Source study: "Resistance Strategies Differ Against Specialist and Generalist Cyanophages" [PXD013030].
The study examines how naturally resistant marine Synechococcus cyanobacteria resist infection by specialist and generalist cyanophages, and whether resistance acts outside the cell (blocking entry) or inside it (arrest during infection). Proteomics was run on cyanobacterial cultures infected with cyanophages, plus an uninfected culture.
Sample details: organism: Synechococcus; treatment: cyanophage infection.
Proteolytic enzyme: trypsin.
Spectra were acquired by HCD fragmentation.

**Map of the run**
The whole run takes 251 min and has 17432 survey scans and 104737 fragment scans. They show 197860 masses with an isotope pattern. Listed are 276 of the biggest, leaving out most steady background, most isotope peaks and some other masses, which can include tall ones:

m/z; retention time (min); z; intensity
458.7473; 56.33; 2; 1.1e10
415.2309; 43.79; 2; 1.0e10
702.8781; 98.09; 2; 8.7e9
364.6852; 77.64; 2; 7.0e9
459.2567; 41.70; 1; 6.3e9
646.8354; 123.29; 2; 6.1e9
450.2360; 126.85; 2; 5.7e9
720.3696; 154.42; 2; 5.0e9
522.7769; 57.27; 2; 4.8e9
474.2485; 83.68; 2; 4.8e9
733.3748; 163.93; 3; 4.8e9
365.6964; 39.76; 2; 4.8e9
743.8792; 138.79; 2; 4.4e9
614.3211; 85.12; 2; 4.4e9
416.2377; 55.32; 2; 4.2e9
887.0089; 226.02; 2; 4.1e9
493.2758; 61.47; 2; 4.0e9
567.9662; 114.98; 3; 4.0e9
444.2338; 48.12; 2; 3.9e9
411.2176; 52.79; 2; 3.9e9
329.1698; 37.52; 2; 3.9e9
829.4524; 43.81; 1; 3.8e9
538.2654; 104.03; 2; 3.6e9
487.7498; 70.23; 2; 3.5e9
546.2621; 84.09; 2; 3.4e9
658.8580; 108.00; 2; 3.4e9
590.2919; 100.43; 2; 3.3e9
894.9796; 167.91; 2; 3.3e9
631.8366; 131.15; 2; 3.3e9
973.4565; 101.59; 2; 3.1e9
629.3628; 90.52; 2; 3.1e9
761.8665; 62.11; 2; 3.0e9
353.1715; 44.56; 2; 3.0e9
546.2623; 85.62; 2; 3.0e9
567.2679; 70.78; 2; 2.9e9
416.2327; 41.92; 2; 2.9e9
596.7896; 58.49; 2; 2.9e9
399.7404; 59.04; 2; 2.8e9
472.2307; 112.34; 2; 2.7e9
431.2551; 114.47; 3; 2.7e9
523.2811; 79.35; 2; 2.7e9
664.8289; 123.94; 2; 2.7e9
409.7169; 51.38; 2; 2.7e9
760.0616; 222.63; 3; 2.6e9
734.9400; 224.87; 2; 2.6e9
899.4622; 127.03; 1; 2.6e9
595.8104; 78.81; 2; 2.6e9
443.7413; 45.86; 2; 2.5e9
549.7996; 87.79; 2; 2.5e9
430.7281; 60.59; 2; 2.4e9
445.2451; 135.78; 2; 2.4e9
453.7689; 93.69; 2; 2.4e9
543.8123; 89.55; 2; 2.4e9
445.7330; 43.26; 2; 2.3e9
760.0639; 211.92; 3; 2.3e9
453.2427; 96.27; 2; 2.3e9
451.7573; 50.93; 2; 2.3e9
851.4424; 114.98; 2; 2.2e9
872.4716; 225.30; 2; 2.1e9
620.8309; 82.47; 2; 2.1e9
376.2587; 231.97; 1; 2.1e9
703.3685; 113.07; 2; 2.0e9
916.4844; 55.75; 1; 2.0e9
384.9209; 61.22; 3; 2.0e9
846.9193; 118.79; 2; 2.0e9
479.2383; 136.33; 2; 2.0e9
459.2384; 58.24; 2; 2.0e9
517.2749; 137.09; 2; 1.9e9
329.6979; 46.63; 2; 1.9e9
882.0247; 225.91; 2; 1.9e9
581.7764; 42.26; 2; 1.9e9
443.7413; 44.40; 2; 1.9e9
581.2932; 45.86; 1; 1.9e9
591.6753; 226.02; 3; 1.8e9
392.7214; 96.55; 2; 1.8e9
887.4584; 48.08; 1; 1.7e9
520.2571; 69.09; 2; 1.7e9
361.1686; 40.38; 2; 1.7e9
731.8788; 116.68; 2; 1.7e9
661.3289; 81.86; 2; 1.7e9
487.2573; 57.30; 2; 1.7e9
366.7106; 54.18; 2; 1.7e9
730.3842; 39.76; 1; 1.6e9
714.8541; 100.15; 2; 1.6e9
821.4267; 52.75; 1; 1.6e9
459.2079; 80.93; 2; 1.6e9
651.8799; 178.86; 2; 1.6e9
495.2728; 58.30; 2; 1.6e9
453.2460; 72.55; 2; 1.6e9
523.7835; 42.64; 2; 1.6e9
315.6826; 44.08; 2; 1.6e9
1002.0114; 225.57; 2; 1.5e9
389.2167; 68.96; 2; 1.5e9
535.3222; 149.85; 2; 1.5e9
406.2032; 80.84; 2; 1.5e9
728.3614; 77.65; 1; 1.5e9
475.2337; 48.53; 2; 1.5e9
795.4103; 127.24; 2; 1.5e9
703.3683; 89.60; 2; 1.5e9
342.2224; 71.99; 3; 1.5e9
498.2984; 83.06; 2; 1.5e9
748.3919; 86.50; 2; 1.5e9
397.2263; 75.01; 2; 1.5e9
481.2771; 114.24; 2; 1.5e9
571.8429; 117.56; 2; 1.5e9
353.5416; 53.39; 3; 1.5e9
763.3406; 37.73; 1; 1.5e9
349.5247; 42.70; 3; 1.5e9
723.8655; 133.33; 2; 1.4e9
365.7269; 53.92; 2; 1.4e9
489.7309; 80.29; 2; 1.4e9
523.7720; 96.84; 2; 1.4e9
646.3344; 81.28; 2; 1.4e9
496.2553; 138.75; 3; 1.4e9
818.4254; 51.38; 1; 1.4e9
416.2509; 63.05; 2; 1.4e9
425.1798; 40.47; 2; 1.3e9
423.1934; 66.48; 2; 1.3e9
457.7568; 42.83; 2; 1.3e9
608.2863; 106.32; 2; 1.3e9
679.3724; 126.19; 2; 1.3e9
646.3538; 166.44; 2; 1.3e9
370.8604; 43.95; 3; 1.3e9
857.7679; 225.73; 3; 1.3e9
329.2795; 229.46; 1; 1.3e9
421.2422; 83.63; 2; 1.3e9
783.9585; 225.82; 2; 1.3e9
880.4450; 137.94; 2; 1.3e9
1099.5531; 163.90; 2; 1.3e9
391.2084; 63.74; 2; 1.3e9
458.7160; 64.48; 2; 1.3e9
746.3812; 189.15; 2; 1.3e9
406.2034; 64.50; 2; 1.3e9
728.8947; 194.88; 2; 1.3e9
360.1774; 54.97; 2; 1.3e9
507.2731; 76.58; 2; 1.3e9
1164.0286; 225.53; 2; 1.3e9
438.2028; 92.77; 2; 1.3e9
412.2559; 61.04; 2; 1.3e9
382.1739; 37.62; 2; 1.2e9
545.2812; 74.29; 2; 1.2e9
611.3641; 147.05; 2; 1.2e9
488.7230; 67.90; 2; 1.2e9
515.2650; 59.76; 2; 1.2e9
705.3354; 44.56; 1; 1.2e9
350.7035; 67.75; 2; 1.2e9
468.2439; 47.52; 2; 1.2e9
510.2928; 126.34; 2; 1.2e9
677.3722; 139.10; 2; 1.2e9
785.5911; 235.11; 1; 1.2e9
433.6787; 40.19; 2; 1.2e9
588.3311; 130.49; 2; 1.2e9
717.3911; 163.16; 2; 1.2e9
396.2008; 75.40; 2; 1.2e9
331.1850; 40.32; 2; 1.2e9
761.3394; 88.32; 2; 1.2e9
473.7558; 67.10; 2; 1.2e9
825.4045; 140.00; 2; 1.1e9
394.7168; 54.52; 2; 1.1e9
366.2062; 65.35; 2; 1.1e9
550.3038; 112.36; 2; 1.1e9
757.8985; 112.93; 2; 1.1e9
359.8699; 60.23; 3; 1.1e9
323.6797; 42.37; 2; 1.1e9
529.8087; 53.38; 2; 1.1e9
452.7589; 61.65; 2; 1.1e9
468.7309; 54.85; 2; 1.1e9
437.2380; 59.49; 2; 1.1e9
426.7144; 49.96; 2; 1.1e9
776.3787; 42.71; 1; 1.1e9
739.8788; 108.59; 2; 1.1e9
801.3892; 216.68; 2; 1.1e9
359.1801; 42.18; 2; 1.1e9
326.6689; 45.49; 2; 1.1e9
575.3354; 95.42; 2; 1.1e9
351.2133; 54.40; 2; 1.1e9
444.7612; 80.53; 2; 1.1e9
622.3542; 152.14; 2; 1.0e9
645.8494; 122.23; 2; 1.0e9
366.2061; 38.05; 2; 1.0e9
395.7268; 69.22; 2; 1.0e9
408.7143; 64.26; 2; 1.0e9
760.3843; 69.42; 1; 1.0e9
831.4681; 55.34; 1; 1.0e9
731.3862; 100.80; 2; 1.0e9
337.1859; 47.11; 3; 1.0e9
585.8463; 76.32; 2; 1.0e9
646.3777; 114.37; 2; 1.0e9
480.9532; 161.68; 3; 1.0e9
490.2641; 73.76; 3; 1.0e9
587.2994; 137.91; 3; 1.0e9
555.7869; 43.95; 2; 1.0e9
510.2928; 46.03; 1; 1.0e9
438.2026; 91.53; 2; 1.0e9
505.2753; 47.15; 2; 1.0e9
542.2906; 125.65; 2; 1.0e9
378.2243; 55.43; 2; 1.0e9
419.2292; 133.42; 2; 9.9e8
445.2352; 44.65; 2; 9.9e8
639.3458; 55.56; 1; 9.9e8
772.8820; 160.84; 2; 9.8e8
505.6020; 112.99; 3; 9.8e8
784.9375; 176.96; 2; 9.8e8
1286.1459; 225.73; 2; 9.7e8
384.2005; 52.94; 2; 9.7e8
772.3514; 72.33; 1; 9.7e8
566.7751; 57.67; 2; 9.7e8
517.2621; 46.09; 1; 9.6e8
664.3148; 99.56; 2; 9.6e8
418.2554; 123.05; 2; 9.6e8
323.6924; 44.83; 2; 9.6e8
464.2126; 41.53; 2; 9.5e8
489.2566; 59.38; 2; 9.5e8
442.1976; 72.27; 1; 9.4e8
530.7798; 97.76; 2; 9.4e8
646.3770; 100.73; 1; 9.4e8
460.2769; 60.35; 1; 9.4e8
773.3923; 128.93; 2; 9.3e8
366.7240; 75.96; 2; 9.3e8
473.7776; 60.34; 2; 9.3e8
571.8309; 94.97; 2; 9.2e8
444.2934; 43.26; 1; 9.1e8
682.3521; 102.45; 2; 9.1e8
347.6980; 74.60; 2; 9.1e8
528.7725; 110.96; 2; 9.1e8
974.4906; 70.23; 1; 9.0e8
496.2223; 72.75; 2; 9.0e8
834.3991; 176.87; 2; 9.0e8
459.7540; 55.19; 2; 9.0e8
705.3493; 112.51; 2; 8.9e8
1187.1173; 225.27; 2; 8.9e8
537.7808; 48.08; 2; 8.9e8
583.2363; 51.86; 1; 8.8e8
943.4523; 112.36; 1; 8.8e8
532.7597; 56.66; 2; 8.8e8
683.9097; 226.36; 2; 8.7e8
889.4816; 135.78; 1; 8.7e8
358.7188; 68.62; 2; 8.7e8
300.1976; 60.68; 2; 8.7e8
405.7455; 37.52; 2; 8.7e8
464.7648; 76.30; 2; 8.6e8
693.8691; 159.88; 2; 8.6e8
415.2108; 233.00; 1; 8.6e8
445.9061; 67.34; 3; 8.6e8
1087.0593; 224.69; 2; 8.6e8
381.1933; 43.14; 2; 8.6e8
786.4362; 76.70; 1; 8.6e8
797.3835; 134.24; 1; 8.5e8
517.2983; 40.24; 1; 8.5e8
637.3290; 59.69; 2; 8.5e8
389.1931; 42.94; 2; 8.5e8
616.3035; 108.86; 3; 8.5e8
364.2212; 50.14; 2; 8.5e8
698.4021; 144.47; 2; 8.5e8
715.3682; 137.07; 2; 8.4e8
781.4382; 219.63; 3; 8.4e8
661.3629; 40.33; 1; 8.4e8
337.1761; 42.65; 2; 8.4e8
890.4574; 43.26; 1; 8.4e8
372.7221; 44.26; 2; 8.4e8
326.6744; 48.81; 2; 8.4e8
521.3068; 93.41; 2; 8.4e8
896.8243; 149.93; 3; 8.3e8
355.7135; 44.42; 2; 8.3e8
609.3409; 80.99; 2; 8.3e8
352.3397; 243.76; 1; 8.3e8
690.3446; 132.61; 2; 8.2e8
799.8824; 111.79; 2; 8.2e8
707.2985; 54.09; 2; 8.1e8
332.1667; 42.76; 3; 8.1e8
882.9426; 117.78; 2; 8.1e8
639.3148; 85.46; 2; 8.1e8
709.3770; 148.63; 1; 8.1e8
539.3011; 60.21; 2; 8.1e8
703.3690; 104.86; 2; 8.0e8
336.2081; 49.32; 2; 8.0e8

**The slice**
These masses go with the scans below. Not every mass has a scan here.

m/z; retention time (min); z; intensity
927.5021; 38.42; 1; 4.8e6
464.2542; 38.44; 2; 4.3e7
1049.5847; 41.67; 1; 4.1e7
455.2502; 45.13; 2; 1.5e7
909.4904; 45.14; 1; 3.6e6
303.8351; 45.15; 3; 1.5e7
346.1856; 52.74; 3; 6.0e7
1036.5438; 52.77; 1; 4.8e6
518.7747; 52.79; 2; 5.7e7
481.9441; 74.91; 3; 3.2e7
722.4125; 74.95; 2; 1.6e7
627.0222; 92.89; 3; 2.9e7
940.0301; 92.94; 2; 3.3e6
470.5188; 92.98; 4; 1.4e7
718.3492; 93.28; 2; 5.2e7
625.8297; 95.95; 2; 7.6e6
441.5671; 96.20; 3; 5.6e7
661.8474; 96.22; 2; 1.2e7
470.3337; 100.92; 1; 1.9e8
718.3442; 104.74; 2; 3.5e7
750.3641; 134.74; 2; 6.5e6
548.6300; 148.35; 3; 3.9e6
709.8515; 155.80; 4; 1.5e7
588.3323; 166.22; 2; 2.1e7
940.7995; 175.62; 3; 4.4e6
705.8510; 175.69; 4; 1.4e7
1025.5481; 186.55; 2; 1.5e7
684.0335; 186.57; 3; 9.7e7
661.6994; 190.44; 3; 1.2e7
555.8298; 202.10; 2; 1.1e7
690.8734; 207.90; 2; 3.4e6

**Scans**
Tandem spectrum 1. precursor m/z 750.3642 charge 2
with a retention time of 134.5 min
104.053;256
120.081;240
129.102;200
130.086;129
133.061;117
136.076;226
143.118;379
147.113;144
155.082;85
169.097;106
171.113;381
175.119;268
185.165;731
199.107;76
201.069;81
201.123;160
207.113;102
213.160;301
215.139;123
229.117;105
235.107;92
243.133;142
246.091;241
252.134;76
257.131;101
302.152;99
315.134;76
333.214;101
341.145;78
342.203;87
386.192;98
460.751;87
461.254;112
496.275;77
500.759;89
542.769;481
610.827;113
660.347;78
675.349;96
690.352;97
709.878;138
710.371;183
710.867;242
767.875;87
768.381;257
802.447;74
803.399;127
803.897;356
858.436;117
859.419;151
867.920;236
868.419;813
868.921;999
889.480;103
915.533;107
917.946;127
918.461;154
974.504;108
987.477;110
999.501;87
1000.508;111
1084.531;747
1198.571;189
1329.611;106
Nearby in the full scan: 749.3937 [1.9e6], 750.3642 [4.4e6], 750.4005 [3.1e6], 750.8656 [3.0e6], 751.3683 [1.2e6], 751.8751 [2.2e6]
Matched peaks: 147.113 y1; 333.214 y3; 496.275 y4; 858.436 y7; 987.477 y8; 1084.531 y9; 542.769 y9^2+; 1198.571 y10; 1329.611 y11; 171.113 b2; 302.152 b3; 129.102 y1-H2O; 130.086 y1-NH3; 143.118 a2; 341.145 int(NPE); 104.053 Imm-M; 120.081 Imm-F; 136.076 Imm-Y
Possible identities:
1) AVMNPENTFYSVK (secure)

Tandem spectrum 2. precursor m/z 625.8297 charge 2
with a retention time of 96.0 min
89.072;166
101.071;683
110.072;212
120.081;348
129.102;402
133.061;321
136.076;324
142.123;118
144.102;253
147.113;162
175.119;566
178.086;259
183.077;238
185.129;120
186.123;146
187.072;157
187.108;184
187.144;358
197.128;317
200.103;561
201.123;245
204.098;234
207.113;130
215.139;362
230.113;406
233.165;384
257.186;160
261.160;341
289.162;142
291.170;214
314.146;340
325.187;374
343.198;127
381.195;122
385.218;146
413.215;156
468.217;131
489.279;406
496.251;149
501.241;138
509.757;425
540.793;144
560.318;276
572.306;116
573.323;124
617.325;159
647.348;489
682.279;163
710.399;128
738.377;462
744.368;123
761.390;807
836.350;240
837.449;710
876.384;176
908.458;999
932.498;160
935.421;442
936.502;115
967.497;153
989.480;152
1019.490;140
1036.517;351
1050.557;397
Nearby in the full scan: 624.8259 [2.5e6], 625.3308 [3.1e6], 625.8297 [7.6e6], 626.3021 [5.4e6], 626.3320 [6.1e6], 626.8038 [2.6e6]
Matched peaks: 175.119 y1; 289.162 y2; 489.279 y4; 560.318 y5; 647.348 y6; 761.390 y7; 381.195 y7^2+; 908.458 y8; 1036.517 y9; 215.139 b2; 343.198 b3; 385.218 y3-NH3; 1019.490 y9-NH3; 509.757 y9-H2O^2+; 197.128 b2-H2O; 325.187 b3-H2O; 744.368 b7-H2O; 187.144 a2; 101.071 Imm-Q; 120.081 Imm-F
Possible identities:
1) LTQFNSASLNR (secure)

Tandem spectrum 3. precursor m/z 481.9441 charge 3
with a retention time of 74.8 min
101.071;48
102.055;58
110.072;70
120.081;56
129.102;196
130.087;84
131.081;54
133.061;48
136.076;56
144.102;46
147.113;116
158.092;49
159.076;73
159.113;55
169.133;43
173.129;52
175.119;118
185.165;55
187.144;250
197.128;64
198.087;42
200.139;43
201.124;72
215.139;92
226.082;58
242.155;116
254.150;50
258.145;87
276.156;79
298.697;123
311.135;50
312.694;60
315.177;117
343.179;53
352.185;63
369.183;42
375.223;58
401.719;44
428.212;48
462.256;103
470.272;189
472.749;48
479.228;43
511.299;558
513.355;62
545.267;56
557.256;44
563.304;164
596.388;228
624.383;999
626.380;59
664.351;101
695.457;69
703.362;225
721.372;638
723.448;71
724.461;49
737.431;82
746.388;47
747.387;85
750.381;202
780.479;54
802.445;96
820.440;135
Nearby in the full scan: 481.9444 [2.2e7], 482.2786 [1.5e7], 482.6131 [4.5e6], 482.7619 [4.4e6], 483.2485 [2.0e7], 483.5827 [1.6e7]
Matched peaks: 147.113 y1; 276.156 y2; 375.223 y3; 462.256 y4; 563.304 y5; 664.351 y6; 721.372 y7; 820.440 y8; 159.076 b2; 315.177 b3; 158.092 b3^2+; 511.299 b5; 624.383 b6; 312.694 b6^2+; 723.448 b7; 780.479 b8; 129.102 y1-H2O; 130.087 y1-NH3; 258.145 y2-H2O; 703.362 y7-H2O; 352.185 y7-H2O^2+; 401.719 y8-H2O^2+; 131.081 a2; 596.388 a6; 695.457 a7; 169.133 int(PV-CO); 197.128 int(PV); 102.055 Imm-E; 724.461 b7 isotope
Possible identities:
1) TGRPVLVGTTSVEK (secure)

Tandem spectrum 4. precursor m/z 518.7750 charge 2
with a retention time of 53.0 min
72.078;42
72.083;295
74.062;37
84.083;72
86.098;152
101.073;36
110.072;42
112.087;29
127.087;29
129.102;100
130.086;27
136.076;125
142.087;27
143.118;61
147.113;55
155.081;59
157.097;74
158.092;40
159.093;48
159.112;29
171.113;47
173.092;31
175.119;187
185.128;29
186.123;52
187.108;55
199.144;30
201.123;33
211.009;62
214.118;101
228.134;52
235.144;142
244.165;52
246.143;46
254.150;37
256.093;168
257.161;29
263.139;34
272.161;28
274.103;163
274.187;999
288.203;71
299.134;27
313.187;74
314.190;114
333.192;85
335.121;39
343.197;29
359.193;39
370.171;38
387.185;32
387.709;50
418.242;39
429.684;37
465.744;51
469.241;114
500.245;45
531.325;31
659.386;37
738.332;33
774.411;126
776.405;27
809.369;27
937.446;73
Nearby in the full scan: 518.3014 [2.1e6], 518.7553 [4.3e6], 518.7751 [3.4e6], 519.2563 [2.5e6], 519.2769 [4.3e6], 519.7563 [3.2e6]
Matched peaks: 175.119 y1; 418.242 y3; 531.325 y4; 659.386 y5; 774.411 y6; 387.709 y6^2+; 469.241 y7^2+; 263.139 b2; 158.092 y1-NH3; 257.161 y4-H2O^2+; 235.144 a2; 72.083 Imm-V; 84.083 Imm-K-NH3; 86.098 Imm-L/I; 101.073 Imm-Q; 112.087 Imm-R-NH3; 136.076 Imm-Y
Possible identities:
1) VYDQIKDR (secure)

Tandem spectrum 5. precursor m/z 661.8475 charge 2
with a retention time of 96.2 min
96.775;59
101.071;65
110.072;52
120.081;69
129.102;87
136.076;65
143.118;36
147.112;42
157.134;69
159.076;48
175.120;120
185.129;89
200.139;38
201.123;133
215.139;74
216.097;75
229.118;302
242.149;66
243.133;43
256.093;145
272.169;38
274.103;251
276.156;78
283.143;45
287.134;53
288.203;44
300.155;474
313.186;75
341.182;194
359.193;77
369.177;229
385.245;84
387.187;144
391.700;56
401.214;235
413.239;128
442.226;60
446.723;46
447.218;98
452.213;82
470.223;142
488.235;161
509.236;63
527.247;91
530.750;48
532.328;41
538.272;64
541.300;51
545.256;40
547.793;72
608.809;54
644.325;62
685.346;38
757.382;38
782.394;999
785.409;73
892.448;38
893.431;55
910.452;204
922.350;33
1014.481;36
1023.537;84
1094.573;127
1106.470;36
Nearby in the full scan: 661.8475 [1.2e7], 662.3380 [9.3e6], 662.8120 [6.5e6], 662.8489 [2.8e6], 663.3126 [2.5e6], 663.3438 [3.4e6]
Matched peaks: 175.120 y1; 401.214 y3; 538.272 y4; 685.346 y5; 782.394 y6; 391.700 y6^2+; 910.452 y7; 1023.537 y8; 1094.573 y9; 547.793 y9^2+; 229.118 b2; 300.155 b3; 413.239 b4; 541.300 b5; 287.134 y2-NH3; 892.448 y7-H2O; 893.431 y7-NH3; 446.723 y7-H2O^2+; 447.218 y7-NH3^2+; 201.123 a2; 385.245 a4; 157.134 int(AL-CO); 185.129 int(AL); 242.149 int(LQ); 313.186 int(ALQ); 442.226 int(EALQ); 101.071 Imm-Q; 110.072 Imm-H; 120.081 Imm-F
Possible identities:
1) VEALQPFHPER (secure)

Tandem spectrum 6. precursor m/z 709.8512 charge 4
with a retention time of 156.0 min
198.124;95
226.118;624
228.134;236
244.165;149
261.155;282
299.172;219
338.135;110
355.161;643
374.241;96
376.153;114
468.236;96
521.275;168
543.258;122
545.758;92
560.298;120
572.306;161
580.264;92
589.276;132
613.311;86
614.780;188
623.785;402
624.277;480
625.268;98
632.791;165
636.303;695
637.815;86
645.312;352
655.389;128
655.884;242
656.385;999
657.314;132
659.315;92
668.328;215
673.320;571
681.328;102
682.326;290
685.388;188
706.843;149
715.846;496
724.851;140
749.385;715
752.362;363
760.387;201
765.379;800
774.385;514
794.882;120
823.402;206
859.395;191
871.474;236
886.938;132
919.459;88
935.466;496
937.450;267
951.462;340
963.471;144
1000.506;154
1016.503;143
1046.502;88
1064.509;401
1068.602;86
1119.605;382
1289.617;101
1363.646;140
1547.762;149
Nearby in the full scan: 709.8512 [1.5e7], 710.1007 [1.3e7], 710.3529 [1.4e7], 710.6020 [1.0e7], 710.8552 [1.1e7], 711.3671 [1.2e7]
Matched peaks: 261.155 y2; 374.241 y3; 521.275 y4; 636.303 y5; 749.385 y6; 935.466 y7; 468.236 y7^2+; 1064.509 y8; 1289.617 y10; 645.312 y10^2+; 637.815 b12^2+; 681.328 b13^2+; 724.851 b14^2+; 1547.762 b15; 774.385 b15^2+; 886.938 b17^2+; 951.462 b18^2+; 572.306 y5-CH4SO; 685.388 y6-CH4SO; 871.474 y7-CH4SO; 1000.506 y8-CH4SO; 1046.502 y8-H2O; 613.311 y10-CH4SO^2+; 715.846 b14-H2O^2+; 765.379 b15-H2O^2+; 355.161 int(PQE); 376.153 int(LDM[+15.9949])
Possible identities:
1) AIPNTHLVM[+15.9949]HGSSSVPQEWLDM[+15.9949]INK (probable)

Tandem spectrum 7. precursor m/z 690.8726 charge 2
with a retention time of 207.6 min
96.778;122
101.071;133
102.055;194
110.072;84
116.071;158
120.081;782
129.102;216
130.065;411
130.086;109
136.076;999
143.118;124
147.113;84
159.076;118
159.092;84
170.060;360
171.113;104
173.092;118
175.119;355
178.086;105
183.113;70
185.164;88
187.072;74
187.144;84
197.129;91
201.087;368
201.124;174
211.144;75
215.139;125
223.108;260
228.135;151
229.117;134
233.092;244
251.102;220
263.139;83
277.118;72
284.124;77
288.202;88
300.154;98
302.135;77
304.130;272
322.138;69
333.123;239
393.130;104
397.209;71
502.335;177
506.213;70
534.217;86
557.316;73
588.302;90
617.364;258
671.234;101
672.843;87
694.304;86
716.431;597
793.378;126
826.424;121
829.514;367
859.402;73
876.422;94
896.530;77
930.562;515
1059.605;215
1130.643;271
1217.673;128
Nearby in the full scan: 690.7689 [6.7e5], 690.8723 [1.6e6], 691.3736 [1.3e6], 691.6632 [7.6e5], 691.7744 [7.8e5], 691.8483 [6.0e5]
Matched peaks: 175.119 y1; 288.202 y2; 502.335 y4; 617.364 y5; 716.431 y6; 829.514 y7; 930.562 y8; 1059.605 y9; 1130.643 y10; 1217.673 y11; 251.102 b2; 322.138 b3; 557.316 y10-NH3^2+; 233.092 b2-H2O; 304.130 b3-H2O; 534.217 b5-H2O; 223.108 a2; 159.076 int(SA); 173.092 int(AE-CO); 187.144 int(TI-CO); 197.129 int(TI-H2O); 201.087 int(AE); 215.139 int(TI); 284.124 int(AET-H2O); 302.135 int(AET); 102.055 Imm-E; 136.076 Imm-Y
Possible identities:
1) YSAETIVDTILR (secure)

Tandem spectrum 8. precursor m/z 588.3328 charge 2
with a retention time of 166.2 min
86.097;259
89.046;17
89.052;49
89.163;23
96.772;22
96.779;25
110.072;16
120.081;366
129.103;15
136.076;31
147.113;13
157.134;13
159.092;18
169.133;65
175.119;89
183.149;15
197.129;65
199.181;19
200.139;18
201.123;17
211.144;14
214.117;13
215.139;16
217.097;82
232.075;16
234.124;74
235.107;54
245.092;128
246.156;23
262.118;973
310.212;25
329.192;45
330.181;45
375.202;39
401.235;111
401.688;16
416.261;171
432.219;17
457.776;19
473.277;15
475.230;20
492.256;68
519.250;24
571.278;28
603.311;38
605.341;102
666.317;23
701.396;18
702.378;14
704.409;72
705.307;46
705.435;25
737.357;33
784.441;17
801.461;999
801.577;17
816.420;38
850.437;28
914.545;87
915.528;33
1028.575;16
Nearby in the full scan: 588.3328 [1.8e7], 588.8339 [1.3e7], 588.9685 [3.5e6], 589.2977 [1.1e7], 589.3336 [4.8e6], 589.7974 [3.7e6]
Matched peaks: 175.119 y1; 329.192 y3; 492.256 y4; 605.341 y5; 704.409 y6; 801.461 y7; 401.235 y7^2+; 914.545 y8; 457.776 y8^2+; 262.118 b2; 375.202 b3; 475.230 y4-NH3; 784.441 y7-NH3; 245.092 b2-NH3; 234.124 a2; 169.133 int(PV-CO); 183.149 int(IP-CO); 197.129 int(PV); 211.144 int(IP); 310.212 int(IPV); 473.277 int(PVIY); 86.097 Imm-L/I; 120.081 Imm-F; 136.076 Imm-Y
Possible identities:
1) FNIPVIYGPR (secure)

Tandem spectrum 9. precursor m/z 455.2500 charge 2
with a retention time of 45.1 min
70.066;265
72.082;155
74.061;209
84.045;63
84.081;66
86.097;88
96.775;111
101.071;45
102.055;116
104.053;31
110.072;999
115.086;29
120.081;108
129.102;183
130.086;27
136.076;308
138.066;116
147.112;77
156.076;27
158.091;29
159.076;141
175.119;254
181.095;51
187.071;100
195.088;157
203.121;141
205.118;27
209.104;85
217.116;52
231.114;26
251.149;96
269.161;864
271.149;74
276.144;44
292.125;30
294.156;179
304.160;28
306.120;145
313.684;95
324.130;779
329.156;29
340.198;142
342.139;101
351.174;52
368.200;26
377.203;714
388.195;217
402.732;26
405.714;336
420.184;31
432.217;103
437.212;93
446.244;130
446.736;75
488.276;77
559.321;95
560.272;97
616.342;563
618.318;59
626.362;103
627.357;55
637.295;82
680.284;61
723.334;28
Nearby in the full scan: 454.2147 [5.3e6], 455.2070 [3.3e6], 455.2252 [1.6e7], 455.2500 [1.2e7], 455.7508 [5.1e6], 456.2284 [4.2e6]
Matched peaks: 175.119 y1; 304.160 y2; 559.321 y5; 616.342 y6; 377.203 y7^2+; 405.714 y8^2+; 294.156 b3; 351.174 b4; 158.091 y1-NH3; 276.144 b3-H2O; 129.102 a2; 446.244 p-H2O^2+; 446.736 p-NH3^2+; 195.088 int(GH); 72.082 Imm-V; 84.045 Imm-E-H2O; 86.097 Imm-L/I; 102.055 Imm-E; 110.072 Imm-H
Possible identities:
1) VGHGALAER (secure)

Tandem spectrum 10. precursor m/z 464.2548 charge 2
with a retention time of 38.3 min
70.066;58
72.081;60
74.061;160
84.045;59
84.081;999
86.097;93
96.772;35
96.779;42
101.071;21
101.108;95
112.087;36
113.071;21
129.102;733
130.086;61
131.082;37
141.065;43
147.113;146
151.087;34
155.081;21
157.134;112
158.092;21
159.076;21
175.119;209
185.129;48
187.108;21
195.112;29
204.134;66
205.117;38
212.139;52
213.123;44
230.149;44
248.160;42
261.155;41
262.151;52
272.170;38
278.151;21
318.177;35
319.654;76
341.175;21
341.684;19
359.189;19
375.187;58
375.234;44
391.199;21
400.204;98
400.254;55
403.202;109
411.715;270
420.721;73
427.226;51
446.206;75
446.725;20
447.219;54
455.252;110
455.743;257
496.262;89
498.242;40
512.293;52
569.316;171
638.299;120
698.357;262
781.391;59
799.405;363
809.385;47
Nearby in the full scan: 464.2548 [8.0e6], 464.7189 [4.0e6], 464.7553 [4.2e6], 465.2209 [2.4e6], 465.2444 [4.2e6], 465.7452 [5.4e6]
Matched peaks: 175.119 y1; 262.151 y2; 375.234 y3; 512.293 y4; 569.316 y5; 698.357 y6; 799.405 y7; 400.204 y7^2+; 230.149 b2; 359.189 b3; 158.092 y1-NH3; 781.391 y7-H2O; 391.199 y7-H2O^2+; 212.139 b2-H2O; 213.123 b2-NH3; 101.108 a1; 455.252 p-H2O^2+; 455.743 p-NH3^2+; 74.061 Imm-T; 84.045 Imm-E-H2O; 84.081 Imm-K-NH3; 86.097 Imm-L/I; 112.087 Imm-R-NH3
Possible identities:
1) KTEGHLSR (secure)

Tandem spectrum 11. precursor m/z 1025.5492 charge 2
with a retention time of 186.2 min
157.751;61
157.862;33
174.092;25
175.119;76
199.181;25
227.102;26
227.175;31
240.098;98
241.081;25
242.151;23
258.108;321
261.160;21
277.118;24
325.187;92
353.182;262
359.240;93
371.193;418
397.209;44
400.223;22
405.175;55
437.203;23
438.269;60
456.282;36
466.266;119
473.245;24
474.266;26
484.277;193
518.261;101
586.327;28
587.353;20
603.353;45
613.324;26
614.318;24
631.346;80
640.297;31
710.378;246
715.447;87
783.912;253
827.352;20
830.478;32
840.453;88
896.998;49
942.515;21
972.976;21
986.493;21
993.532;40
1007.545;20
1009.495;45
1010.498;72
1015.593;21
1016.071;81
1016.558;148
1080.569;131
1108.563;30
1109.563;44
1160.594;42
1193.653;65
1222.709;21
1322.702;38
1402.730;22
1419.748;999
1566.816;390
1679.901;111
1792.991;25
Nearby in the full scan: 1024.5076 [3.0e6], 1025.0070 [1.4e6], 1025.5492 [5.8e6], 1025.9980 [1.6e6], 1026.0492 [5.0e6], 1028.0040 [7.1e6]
Matched peaks: 175.119 y1; 993.532 y8; 1080.569 y9; 1193.653 y10; 1322.702 y11; 1419.748 y12; 710.378 y12^2+; 1566.816 y13; 783.912 y13^2+; 1679.901 y14; 840.453 y14^2+; 1792.991 y15; 896.998 y15^2+; 258.108 b2; 371.193 b3; 484.277 b4; 631.346 b5; 1402.730 y12-NH3; 240.098 b2-H2O; 241.081 b2-NH3; 353.182 b3-H2O; 466.266 b4-H2O; 614.318 b5-NH3; 456.282 a4; 603.353 a5; 199.181 int(LI-CO); 227.102 int(PE); 227.175 int(LI); 242.151 int(QL); 261.160 int(IF)
Possible identities:
1) EQLIFPEISFDKIDSIR (secure)

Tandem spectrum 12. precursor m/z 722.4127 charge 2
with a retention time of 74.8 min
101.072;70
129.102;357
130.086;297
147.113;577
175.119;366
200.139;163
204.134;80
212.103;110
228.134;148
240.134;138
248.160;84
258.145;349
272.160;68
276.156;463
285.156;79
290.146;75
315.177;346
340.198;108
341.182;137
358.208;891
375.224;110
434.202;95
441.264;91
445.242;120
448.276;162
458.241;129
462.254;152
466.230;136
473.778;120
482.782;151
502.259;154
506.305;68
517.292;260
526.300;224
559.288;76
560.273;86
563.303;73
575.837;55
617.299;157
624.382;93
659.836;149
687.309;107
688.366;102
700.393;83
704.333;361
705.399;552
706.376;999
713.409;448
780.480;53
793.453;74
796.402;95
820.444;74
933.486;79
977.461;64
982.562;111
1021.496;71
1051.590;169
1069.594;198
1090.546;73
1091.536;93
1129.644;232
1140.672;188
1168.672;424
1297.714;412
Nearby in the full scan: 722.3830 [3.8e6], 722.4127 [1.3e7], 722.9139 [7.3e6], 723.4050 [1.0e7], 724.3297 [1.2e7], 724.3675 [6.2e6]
The same neutral mass as scan 3, in a different charge state and at about the same time. Shared peaks include that scan's b6, b8, y1, y2, y3, y4, y5 and y8.
Matched peaks: 147.113 y1; 276.156 y2; 375.224 y3; 462.254 y4; 563.303 y5; 820.444 y8; 1129.644 y11; 315.177 b3; 624.382 b6; 780.480 b8; 441.264 b9^2+; 982.562 b10; 1069.594 b11; 1168.672 b12; 1297.714 b13; 129.102 y1-H2O; 130.086 y1-NH3; 258.145 y2-H2O; 704.333 y7-NH3; 482.782 b10-H2O^2+; 1051.590 b11-H2O; 526.300 b11-H2O^2+; 575.837 b12-H2O^2+; 1140.672 a12; 713.409 p-H2O^2+
Possible identities:
1) TGRPVLVGTTSVEK (secure)

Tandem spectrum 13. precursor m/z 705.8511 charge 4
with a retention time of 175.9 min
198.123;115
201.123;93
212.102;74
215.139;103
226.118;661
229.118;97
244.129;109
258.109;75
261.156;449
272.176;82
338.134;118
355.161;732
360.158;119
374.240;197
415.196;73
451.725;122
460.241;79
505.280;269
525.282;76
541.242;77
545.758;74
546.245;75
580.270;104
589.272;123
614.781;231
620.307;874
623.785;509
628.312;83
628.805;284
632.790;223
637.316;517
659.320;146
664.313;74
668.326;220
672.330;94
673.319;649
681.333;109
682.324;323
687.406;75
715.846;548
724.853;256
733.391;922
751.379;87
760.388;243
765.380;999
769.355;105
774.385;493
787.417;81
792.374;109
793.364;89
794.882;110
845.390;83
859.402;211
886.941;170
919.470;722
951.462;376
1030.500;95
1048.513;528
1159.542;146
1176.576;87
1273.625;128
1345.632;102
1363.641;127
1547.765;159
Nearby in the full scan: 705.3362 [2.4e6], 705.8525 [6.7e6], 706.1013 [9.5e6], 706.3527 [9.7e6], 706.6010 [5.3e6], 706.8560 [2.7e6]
Relative to scan 6, the neutral mass is about 16.00 Da lighter. Recurring here: that scan's b13^2+, b14^2+, b15, b15^2+, b17^2+, b18^2+, y2 and y3. Moved by the same mass, divided by the ion's charge: that scan's y4 to 505.280, y5 to 620.307, y6 to 733.391, y7 to 919.470, y7^2+ to 460.241.
Matched peaks: 261.156 y2; 374.240 y3; 505.280 y4; 620.307 y5; 733.391 y6; 919.470 y7; 460.241 y7^2+; 1048.513 y8; 1176.576 y9; 1273.625 y10; 637.316 y10^2+; 681.333 b13^2+; 724.853 b14^2+; 1547.765 b15; 774.385 b15^2+; 886.941 b17^2+; 951.462 b18^2+; 244.129 y2-NH3; 451.725 y7-NH3^2+; 1030.500 y8-H2O; 1159.542 y9-NH3; 628.312 y10-H2O^2+; 672.330 b13-H2O^2+; 715.846 b14-H2O^2+; 765.380 b15-H2O^2+; 198.123 int(PQ-CO); 201.123 int(LD-CO); 212.102 int(PN); 226.118 int(PQ); 229.118 int(LD); 258.109 int(QE); 355.161 int(PQE); 360.158 int(LDM); 415.196 int(WLD); 541.242 int(PQEW); 546.245 int(WLDM); 769.355 int(PQEWLD)
Possible identities:
1) AIPNTHLVM[+15.9949]HGSSSVPQEWLDMINK (probable)

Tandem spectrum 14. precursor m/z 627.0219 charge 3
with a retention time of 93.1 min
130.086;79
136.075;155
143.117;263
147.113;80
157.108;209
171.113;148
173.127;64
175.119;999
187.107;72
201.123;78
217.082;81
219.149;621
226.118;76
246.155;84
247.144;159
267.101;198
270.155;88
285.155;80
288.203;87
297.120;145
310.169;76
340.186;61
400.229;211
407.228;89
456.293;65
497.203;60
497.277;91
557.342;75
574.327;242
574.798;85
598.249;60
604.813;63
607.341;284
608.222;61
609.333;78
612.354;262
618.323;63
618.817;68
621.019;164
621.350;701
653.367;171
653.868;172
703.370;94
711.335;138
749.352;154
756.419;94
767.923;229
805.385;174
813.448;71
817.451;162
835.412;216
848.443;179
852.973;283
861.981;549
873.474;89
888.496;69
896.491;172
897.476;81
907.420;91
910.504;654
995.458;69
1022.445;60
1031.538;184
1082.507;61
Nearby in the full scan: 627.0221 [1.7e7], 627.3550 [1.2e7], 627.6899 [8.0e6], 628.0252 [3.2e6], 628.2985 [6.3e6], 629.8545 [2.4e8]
Matched peaks: 175.119 y1; 246.155 y2; 574.327 y5; 703.370 y6; 873.474 y8; 1031.538 y10; 813.448 y15^2+; 861.981 y16^2+; 270.155 b4^2+; 653.367 b12^2+; 767.923 b14^2+; 817.451 b15^2+; 852.973 b16^2+; 157.108 y1-H2O; 310.169 b5-NH3^2+; 888.496 b8-NH3; 621.019 p-H2O^3+; 621.350 p-NH3^3+; 143.117 int(GL-CO); 171.113 int(GL); 653.868 b12^2+ isotope
Possible identities:
1) RPERPLVGTGLETQVAR (secure)

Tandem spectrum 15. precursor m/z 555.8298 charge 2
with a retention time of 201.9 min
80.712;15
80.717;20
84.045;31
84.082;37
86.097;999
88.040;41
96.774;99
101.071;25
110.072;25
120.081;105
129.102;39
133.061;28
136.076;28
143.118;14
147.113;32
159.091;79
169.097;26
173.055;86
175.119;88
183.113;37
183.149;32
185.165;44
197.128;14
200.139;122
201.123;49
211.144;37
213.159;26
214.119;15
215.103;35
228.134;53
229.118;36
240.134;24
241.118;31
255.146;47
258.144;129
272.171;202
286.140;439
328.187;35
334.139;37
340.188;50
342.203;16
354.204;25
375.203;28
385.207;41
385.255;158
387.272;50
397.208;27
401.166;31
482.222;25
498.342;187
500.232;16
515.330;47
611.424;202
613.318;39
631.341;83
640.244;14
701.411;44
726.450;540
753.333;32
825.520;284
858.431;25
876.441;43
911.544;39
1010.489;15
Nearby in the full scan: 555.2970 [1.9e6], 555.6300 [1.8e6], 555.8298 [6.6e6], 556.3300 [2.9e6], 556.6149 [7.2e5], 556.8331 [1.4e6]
Matched peaks: 175.119 y1; 272.171 y2; 385.255 y3; 498.342 y4; 611.424 y5; 726.450 y6; 825.520 y7; 173.055 b2; 286.140 b3; 385.207 b4; 500.232 b5; 613.318 b6; 255.146 y2-NH3; 482.222 b5-H2O; 88.040 a1; 258.144 a3; 183.149 int(IP-CO); 185.165 int(LV-CO); 201.123 int(DL-CO); 211.144 int(IP); 213.159 int(LV); 215.103 int(VD); 229.118 int(DL); 328.187 int(LVD); 342.203 int(DLI); 86.097 Imm-L/I
Possible identities:
1) DGLVDLIIPR (uncertain)
2) DGIVDLIIPR (uncertain)
The sequence fits with Ile and with Leu.

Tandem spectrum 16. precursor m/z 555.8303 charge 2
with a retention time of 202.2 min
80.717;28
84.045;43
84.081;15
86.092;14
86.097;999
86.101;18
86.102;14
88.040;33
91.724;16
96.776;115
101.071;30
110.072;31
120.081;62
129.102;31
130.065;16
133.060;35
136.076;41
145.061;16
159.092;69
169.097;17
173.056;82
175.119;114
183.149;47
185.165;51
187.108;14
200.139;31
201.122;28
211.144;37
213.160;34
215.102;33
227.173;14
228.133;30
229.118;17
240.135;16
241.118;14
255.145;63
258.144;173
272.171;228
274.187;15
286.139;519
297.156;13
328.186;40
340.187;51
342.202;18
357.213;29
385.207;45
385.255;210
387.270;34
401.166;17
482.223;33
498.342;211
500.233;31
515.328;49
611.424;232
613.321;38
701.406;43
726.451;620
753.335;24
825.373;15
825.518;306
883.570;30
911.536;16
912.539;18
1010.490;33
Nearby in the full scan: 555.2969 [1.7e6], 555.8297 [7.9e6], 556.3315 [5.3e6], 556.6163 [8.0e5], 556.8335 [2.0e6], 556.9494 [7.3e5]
Matched peaks: 175.119 y1; 272.171 y2; 385.255 y3; 498.342 y4; 611.424 y5; 726.451 y6; 825.518 y7; 173.056 b2; 286.139 b3; 385.207 b4; 500.233 b5; 613.321 b6; 255.145 y2-NH3; 482.223 b5-H2O; 88.040 a1; 145.061 a2; 258.144 a3; 357.213 a4; 183.149 int(IP-CO); 185.165 int(LV-CO); 187.108 int(VD-CO); 201.122 int(DL-CO); 211.144 int(IP); 213.160 int(LV); 215.102 int(VD); 227.173 int(LI); 229.118 int(DL); 328.186 int(LVD); 342.202 int(DLI); 86.097 Imm-L/I
Possible identities:
1) DGLVDLIIPR (uncertain)
2) DGIVDLIIPR (uncertain)
The sequence fits with Ile and with Leu.

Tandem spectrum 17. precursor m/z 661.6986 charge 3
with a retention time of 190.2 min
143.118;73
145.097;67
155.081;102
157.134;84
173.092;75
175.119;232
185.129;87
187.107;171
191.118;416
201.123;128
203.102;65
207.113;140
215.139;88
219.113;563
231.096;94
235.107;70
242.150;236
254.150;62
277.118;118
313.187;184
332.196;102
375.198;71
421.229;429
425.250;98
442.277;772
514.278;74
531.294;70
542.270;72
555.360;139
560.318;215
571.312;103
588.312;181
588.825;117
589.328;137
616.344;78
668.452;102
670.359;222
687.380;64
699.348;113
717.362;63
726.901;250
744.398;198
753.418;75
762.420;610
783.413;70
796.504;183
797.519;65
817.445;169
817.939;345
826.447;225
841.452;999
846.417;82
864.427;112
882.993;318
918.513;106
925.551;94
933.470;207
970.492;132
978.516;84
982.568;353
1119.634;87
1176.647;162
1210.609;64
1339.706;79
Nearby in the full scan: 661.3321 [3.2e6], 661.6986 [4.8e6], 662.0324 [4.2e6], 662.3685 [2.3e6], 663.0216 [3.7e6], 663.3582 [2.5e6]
Matched peaks: 175.119 y1; 442.277 y4; 555.360 y5; 668.452 y6; 796.504 y8; 925.551 y9; 982.568 y10; 1119.634 y11; 560.318 y11^2+; 1176.647 y12; 588.825 y12^2+; 1339.706 y13; 670.359 y13^2+; 726.901 y14^2+; 762.420 y15^2+; 826.447 y16^2+; 882.993 y17^2+; 918.513 y18^2+; 219.113 b2; 332.196 b3; 531.294 b5; 425.250 y4-NH3; 753.418 y15-H2O^2+; 817.445 y16-H2O^2+; 817.939 y16-NH3^2+; 191.118 a2; 155.081 int(PG); 157.134 int(AL-CO); 185.129 int(AL); 242.150 int(LQ); 313.187 int(ALQ); 589.328 y12^2+ isotope; 797.519 y8 isotope
Possible identities:
1) FALQALYGHGEGALIPGIR (secure)

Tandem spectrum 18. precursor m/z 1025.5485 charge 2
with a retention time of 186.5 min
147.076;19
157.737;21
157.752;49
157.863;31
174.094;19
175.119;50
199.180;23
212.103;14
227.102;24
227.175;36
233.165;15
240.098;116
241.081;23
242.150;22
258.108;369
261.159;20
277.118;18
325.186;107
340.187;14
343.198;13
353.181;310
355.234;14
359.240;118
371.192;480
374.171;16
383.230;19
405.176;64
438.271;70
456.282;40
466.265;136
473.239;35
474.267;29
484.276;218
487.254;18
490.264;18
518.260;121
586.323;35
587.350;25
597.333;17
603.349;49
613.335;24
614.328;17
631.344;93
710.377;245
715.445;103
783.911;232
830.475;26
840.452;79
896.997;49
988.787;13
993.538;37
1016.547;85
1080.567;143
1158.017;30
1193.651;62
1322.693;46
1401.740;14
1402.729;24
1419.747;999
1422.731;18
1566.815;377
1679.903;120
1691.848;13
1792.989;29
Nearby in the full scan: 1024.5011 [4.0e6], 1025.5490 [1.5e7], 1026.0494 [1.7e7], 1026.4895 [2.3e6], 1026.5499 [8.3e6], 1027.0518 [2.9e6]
Same precursor as scan 11 and at about the same time. Shared peaks include that scan's y12, y12^2+, y13, y13^2+, y14, y14^2+, y15 and y15^2+.
Matched peaks: 175.119 y1; 490.264 y4; 603.349 y5; 993.538 y8; 1080.567 y9; 1193.651 y10; 597.333 y10^2+; 1322.693 y11; 1419.747 y12; 710.377 y12^2+; 1566.815 y13; 783.911 y13^2+; 1679.903 y14; 840.452 y14^2+; 1792.989 y15; 896.997 y15^2+; 258.108 b2; 371.192 b3; 484.276 b4; 631.344 b5; 473.239 y4-NH3; 586.323 y5-NH3; 1401.740 y12-H2O; 1402.729 y12-NH3; 240.098 b2-H2O; 241.081 b2-NH3; 353.181 b3-H2O; 466.265 b4-H2O; 613.335 b5-H2O; 343.198 a3; 456.282 a4; 1016.547 p-H2O^2+; 199.180 int(LI-CO); 227.102 int(PE); 227.175 int(LI); 233.165 int(IF-CO); 242.150 int(QL); 261.159 int(IF); 340.187 int(PEI); 355.234 int(QLI); 374.171 int(FPE); 487.254 int(IFPE); 614.328 b5-H2O isotope
Possible identities:
1) EQLIFPEISFDKIDSIR (secure)

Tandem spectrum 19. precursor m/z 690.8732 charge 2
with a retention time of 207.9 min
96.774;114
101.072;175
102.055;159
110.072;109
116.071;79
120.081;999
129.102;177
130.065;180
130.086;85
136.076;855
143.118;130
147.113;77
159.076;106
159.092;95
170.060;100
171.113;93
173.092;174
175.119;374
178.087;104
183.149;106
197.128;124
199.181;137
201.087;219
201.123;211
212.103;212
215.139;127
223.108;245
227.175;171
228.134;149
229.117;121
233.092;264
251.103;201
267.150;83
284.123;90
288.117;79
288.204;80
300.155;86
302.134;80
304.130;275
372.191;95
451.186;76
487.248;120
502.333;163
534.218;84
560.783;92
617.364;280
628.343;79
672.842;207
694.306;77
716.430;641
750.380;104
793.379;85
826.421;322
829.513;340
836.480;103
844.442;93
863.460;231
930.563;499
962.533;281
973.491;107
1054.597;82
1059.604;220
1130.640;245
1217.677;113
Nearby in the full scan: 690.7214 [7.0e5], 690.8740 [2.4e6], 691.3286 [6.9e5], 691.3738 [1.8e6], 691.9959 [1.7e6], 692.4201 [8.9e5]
Same precursor as scan 7 and at about the same time. Shared peaks include that scan's y4, y5, y6, y7, y8, y9, y10 and y11.
Matched peaks: 175.119 y1; 288.204 y2; 502.333 y4; 617.364 y5; 716.430 y6; 829.513 y7; 930.563 y8; 1059.604 y9; 1130.640 y10; 1217.677 y11; 251.103 b2; 451.186 b4; 233.092 b2-H2O; 304.130 b3-H2O; 534.218 b5-H2O; 223.108 a2; 159.076 int(SA); 173.092 int(AE-CO); 197.128 int(TI-H2O); 199.181 int(IL-CO); 201.087 int(AE); 215.139 int(TI); 227.175 int(IL); 284.123 int(AET-H2O); 288.117 int(SAE); 302.134 int(AET); 102.055 Imm-E; 136.076 Imm-Y
Possible identities:
1) YSAETIVDTILR (secure)

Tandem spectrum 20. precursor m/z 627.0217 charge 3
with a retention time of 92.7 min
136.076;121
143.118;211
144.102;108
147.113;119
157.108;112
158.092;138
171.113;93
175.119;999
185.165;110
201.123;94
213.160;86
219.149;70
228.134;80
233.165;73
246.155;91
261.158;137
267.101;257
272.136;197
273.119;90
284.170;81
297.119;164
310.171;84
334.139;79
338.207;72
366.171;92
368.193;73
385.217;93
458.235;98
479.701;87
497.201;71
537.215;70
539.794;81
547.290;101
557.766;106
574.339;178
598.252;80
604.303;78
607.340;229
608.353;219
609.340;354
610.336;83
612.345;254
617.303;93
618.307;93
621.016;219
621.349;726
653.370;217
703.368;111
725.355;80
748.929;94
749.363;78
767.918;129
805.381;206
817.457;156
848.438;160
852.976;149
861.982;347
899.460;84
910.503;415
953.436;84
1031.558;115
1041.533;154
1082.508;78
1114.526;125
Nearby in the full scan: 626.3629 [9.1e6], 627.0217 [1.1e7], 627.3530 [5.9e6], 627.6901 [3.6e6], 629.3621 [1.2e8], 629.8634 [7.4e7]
Same precursor as scan 14 and at about the same time. The peaks in common include that scan's b15^2+, b16^2+, y1, y2, y5, y6, y10 and y16^2+.
Matched peaks: 175.119 y1; 246.155 y2; 574.339 y5; 703.368 y6; 1031.558 y10; 748.929 y14^2+; 861.982 y16^2+; 653.370 b12^2+; 767.918 b14^2+; 817.457 b15^2+; 852.976 b16^2+; 157.108 y1-H2O; 158.092 y1-NH3; 366.171 b3-NH3; 261.158 b4-H2O^2+; 310.171 b5-NH3^2+; 621.016 p-H2O^3+; 621.349 p-NH3^3+; 143.118 int(GL-CO); 171.113 int(GL); 185.165 int(LV-CO); 213.160 int(LV); 228.134 int(QV)
Possible identities:
1) RPERPLVGTGLETQVAR (secure)

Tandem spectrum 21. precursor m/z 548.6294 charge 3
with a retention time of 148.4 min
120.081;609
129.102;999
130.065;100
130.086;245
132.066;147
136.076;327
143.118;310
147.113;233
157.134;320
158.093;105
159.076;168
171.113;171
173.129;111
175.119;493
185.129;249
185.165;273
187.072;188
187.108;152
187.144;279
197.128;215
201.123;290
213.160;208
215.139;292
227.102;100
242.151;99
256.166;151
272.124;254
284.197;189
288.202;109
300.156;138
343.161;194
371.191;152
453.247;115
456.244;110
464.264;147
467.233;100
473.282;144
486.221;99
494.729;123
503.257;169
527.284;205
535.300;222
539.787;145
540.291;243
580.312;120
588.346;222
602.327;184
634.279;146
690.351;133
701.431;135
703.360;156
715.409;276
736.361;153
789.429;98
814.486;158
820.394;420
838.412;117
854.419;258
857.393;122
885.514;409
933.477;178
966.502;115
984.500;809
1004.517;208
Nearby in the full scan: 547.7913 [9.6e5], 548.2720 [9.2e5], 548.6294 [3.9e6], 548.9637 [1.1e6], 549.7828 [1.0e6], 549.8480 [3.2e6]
Matched peaks: 147.113 y1; 820.394 y8; 933.477 y9; 1004.517 y10; 272.124 b2; 343.161 b3; 456.244 b4; 527.284 b5; 130.086 y1-NH3; 129.102 a1; 242.151 int(AIG); 256.166 int(ALA); 300.156 int(DAL); 371.191 int(DALA); 136.076 Imm-Y
Possible identities:
1) [+57.0215]-VDALAIAIGTSHGAYK (favoured)
2) VD[+57.0215]ALAIAIGTSHGAYK (outside chance)
Too few site-determining ions to place the modification firmly.

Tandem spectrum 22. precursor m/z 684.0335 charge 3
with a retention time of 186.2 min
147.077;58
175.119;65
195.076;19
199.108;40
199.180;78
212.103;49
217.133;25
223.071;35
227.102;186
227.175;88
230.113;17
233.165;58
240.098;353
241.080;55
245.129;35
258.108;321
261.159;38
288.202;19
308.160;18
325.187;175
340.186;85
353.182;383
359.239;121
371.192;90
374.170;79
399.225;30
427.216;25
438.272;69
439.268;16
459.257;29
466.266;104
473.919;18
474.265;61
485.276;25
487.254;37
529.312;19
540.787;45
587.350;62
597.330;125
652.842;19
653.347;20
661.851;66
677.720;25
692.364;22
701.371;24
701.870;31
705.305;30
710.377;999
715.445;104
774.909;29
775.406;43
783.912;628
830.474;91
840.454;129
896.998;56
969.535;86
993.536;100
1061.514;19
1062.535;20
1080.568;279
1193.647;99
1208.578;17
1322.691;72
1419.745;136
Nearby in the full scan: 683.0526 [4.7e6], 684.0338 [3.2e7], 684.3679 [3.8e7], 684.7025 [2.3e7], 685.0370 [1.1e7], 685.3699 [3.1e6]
The same neutral mass as scan 18, in a different charge state and at about the same time. Shared peaks include scan 18's y10, y10^2+, y11, y12, y12^2+, y13^2+, y14^2+ and y15^2+.
Matched peaks: 175.119 y1; 288.202 y2; 993.536 y8; 1080.568 y9; 540.787 y9^2+; 1193.647 y10; 597.330 y10^2+; 1322.691 y11; 661.851 y11^2+; 1419.745 y12; 710.377 y12^2+; 783.912 y13^2+; 840.454 y14^2+; 896.998 y15^2+; 258.108 b2; 371.192 b3; 652.842 y11-H2O^2+; 701.371 y12-H2O^2+; 701.870 y12-NH3^2+; 774.909 y13-H2O^2+; 240.098 b2-H2O; 241.080 b2-NH3; 353.182 b3-H2O; 466.266 b4-H2O; 230.113 a2; 199.108 int(PE-CO); 199.180 int(LI-CO); 217.133 int(FP-CO); 227.102 int(PE); 227.175 int(LI); 233.165 int(IF-CO); 245.129 int(FP); 261.159 int(IF); 340.186 int(PEI); 374.170 int(FPE); 427.216 int(PEIS); 487.254 int(IFPE); 653.347 y11-H2O^2+ isotope; 775.406 y13-H2O^2+ isotope
Possible identities:
1) EQLIFPEISFDKIDSIR (secure)

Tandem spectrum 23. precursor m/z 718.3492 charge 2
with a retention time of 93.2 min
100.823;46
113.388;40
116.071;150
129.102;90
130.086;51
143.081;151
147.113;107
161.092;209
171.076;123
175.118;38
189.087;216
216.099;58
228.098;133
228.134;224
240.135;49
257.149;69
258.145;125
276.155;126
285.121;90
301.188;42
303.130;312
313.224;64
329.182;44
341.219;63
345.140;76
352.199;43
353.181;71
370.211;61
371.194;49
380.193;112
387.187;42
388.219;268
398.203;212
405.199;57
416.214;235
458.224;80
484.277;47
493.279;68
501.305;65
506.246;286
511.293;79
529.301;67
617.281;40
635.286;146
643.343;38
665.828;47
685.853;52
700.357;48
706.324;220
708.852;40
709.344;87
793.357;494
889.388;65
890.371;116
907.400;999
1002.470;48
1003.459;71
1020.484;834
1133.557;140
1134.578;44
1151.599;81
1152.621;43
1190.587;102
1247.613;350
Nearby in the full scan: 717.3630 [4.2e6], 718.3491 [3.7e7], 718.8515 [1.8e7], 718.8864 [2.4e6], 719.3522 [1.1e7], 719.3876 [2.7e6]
Matched peaks: 147.113 y1; 276.155 y2; 405.199 y3; 506.246 y4; 635.286 y5; 706.324 y6; 793.357 y7; 907.400 y8; 1020.484 y9; 1190.587 y11; 1247.613 y12; 189.087 b2; 303.130 b4; 416.214 b5; 529.301 b6; 643.343 b7; 129.102 y1-H2O; 130.086 y1-NH3; 258.145 y2-H2O; 387.187 y3-H2O; 617.281 y5-H2O; 889.388 y8-H2O; 890.371 y8-NH3; 1002.470 y9-H2O; 1003.459 y9-NH3; 665.828 y13-H2O^2+; 171.076 b2-H2O; 228.098 b3-H2O; 285.121 b4-H2O; 398.203 b5-H2O; 161.092 a2; 388.219 a5; 501.305 a6; 709.344 p-H2O^2+; 216.099 int(TGG); 228.134 int(LN); 329.182 int(TGGL); 341.219 int(LLN)
Possible identities:
1) STGGLLNSAETEEK (secure)

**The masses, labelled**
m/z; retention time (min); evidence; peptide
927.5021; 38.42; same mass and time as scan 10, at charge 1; KTEGHLSR
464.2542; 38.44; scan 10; KTEGHLSR
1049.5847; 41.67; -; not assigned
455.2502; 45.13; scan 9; VGHGALAER
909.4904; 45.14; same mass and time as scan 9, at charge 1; VGHGALAER
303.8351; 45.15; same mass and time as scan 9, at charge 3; VGHGALAER
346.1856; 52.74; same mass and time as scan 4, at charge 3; VYDQIKDR
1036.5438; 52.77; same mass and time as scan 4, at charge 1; VYDQIKDR
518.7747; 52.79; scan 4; VYDQIKDR
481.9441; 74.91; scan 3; TGRPVLVGTTSVEK
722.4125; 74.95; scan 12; TGRPVLVGTTSVEK
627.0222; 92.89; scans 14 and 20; RPERPLVGTGLETQVAR
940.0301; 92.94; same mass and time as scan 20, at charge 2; RPERPLVGTGLETQVAR
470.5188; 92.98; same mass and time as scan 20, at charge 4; RPERPLVGTGLETQVAR
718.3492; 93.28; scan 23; STGGLLNSAETEEK
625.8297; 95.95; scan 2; LTQFNSASLNR
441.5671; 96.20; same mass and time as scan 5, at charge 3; VEALQPFHPER
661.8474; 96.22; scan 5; VEALQPFHPER
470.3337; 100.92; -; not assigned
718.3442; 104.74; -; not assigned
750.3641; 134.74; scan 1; AVMNPENTFYSVK
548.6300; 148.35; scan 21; [+57.0215]-VDALAIAIGTSHGAYK (uncertain)
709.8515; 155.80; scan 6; AIPNTHLVM[+15.9949]HGSSSVPQEWLDM[+15.9949]INK
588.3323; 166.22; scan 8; FNIPVIYGPR
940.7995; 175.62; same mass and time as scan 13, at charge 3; AIPNTHLVM[+15.9949]HGSSSVPQEWLDMINK
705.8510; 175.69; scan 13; AIPNTHLVM[+15.9949]HGSSSVPQEWLDMINK
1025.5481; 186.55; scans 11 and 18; EQLIFPEISFDKIDSIR
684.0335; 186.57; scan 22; EQLIFPEISFDKIDSIR
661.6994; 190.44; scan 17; FALQALYGHGEGALIPGIR
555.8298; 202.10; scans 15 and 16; DGLVDLIIPR (I or L uncertain)
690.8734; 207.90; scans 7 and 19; YSAETIVDTILR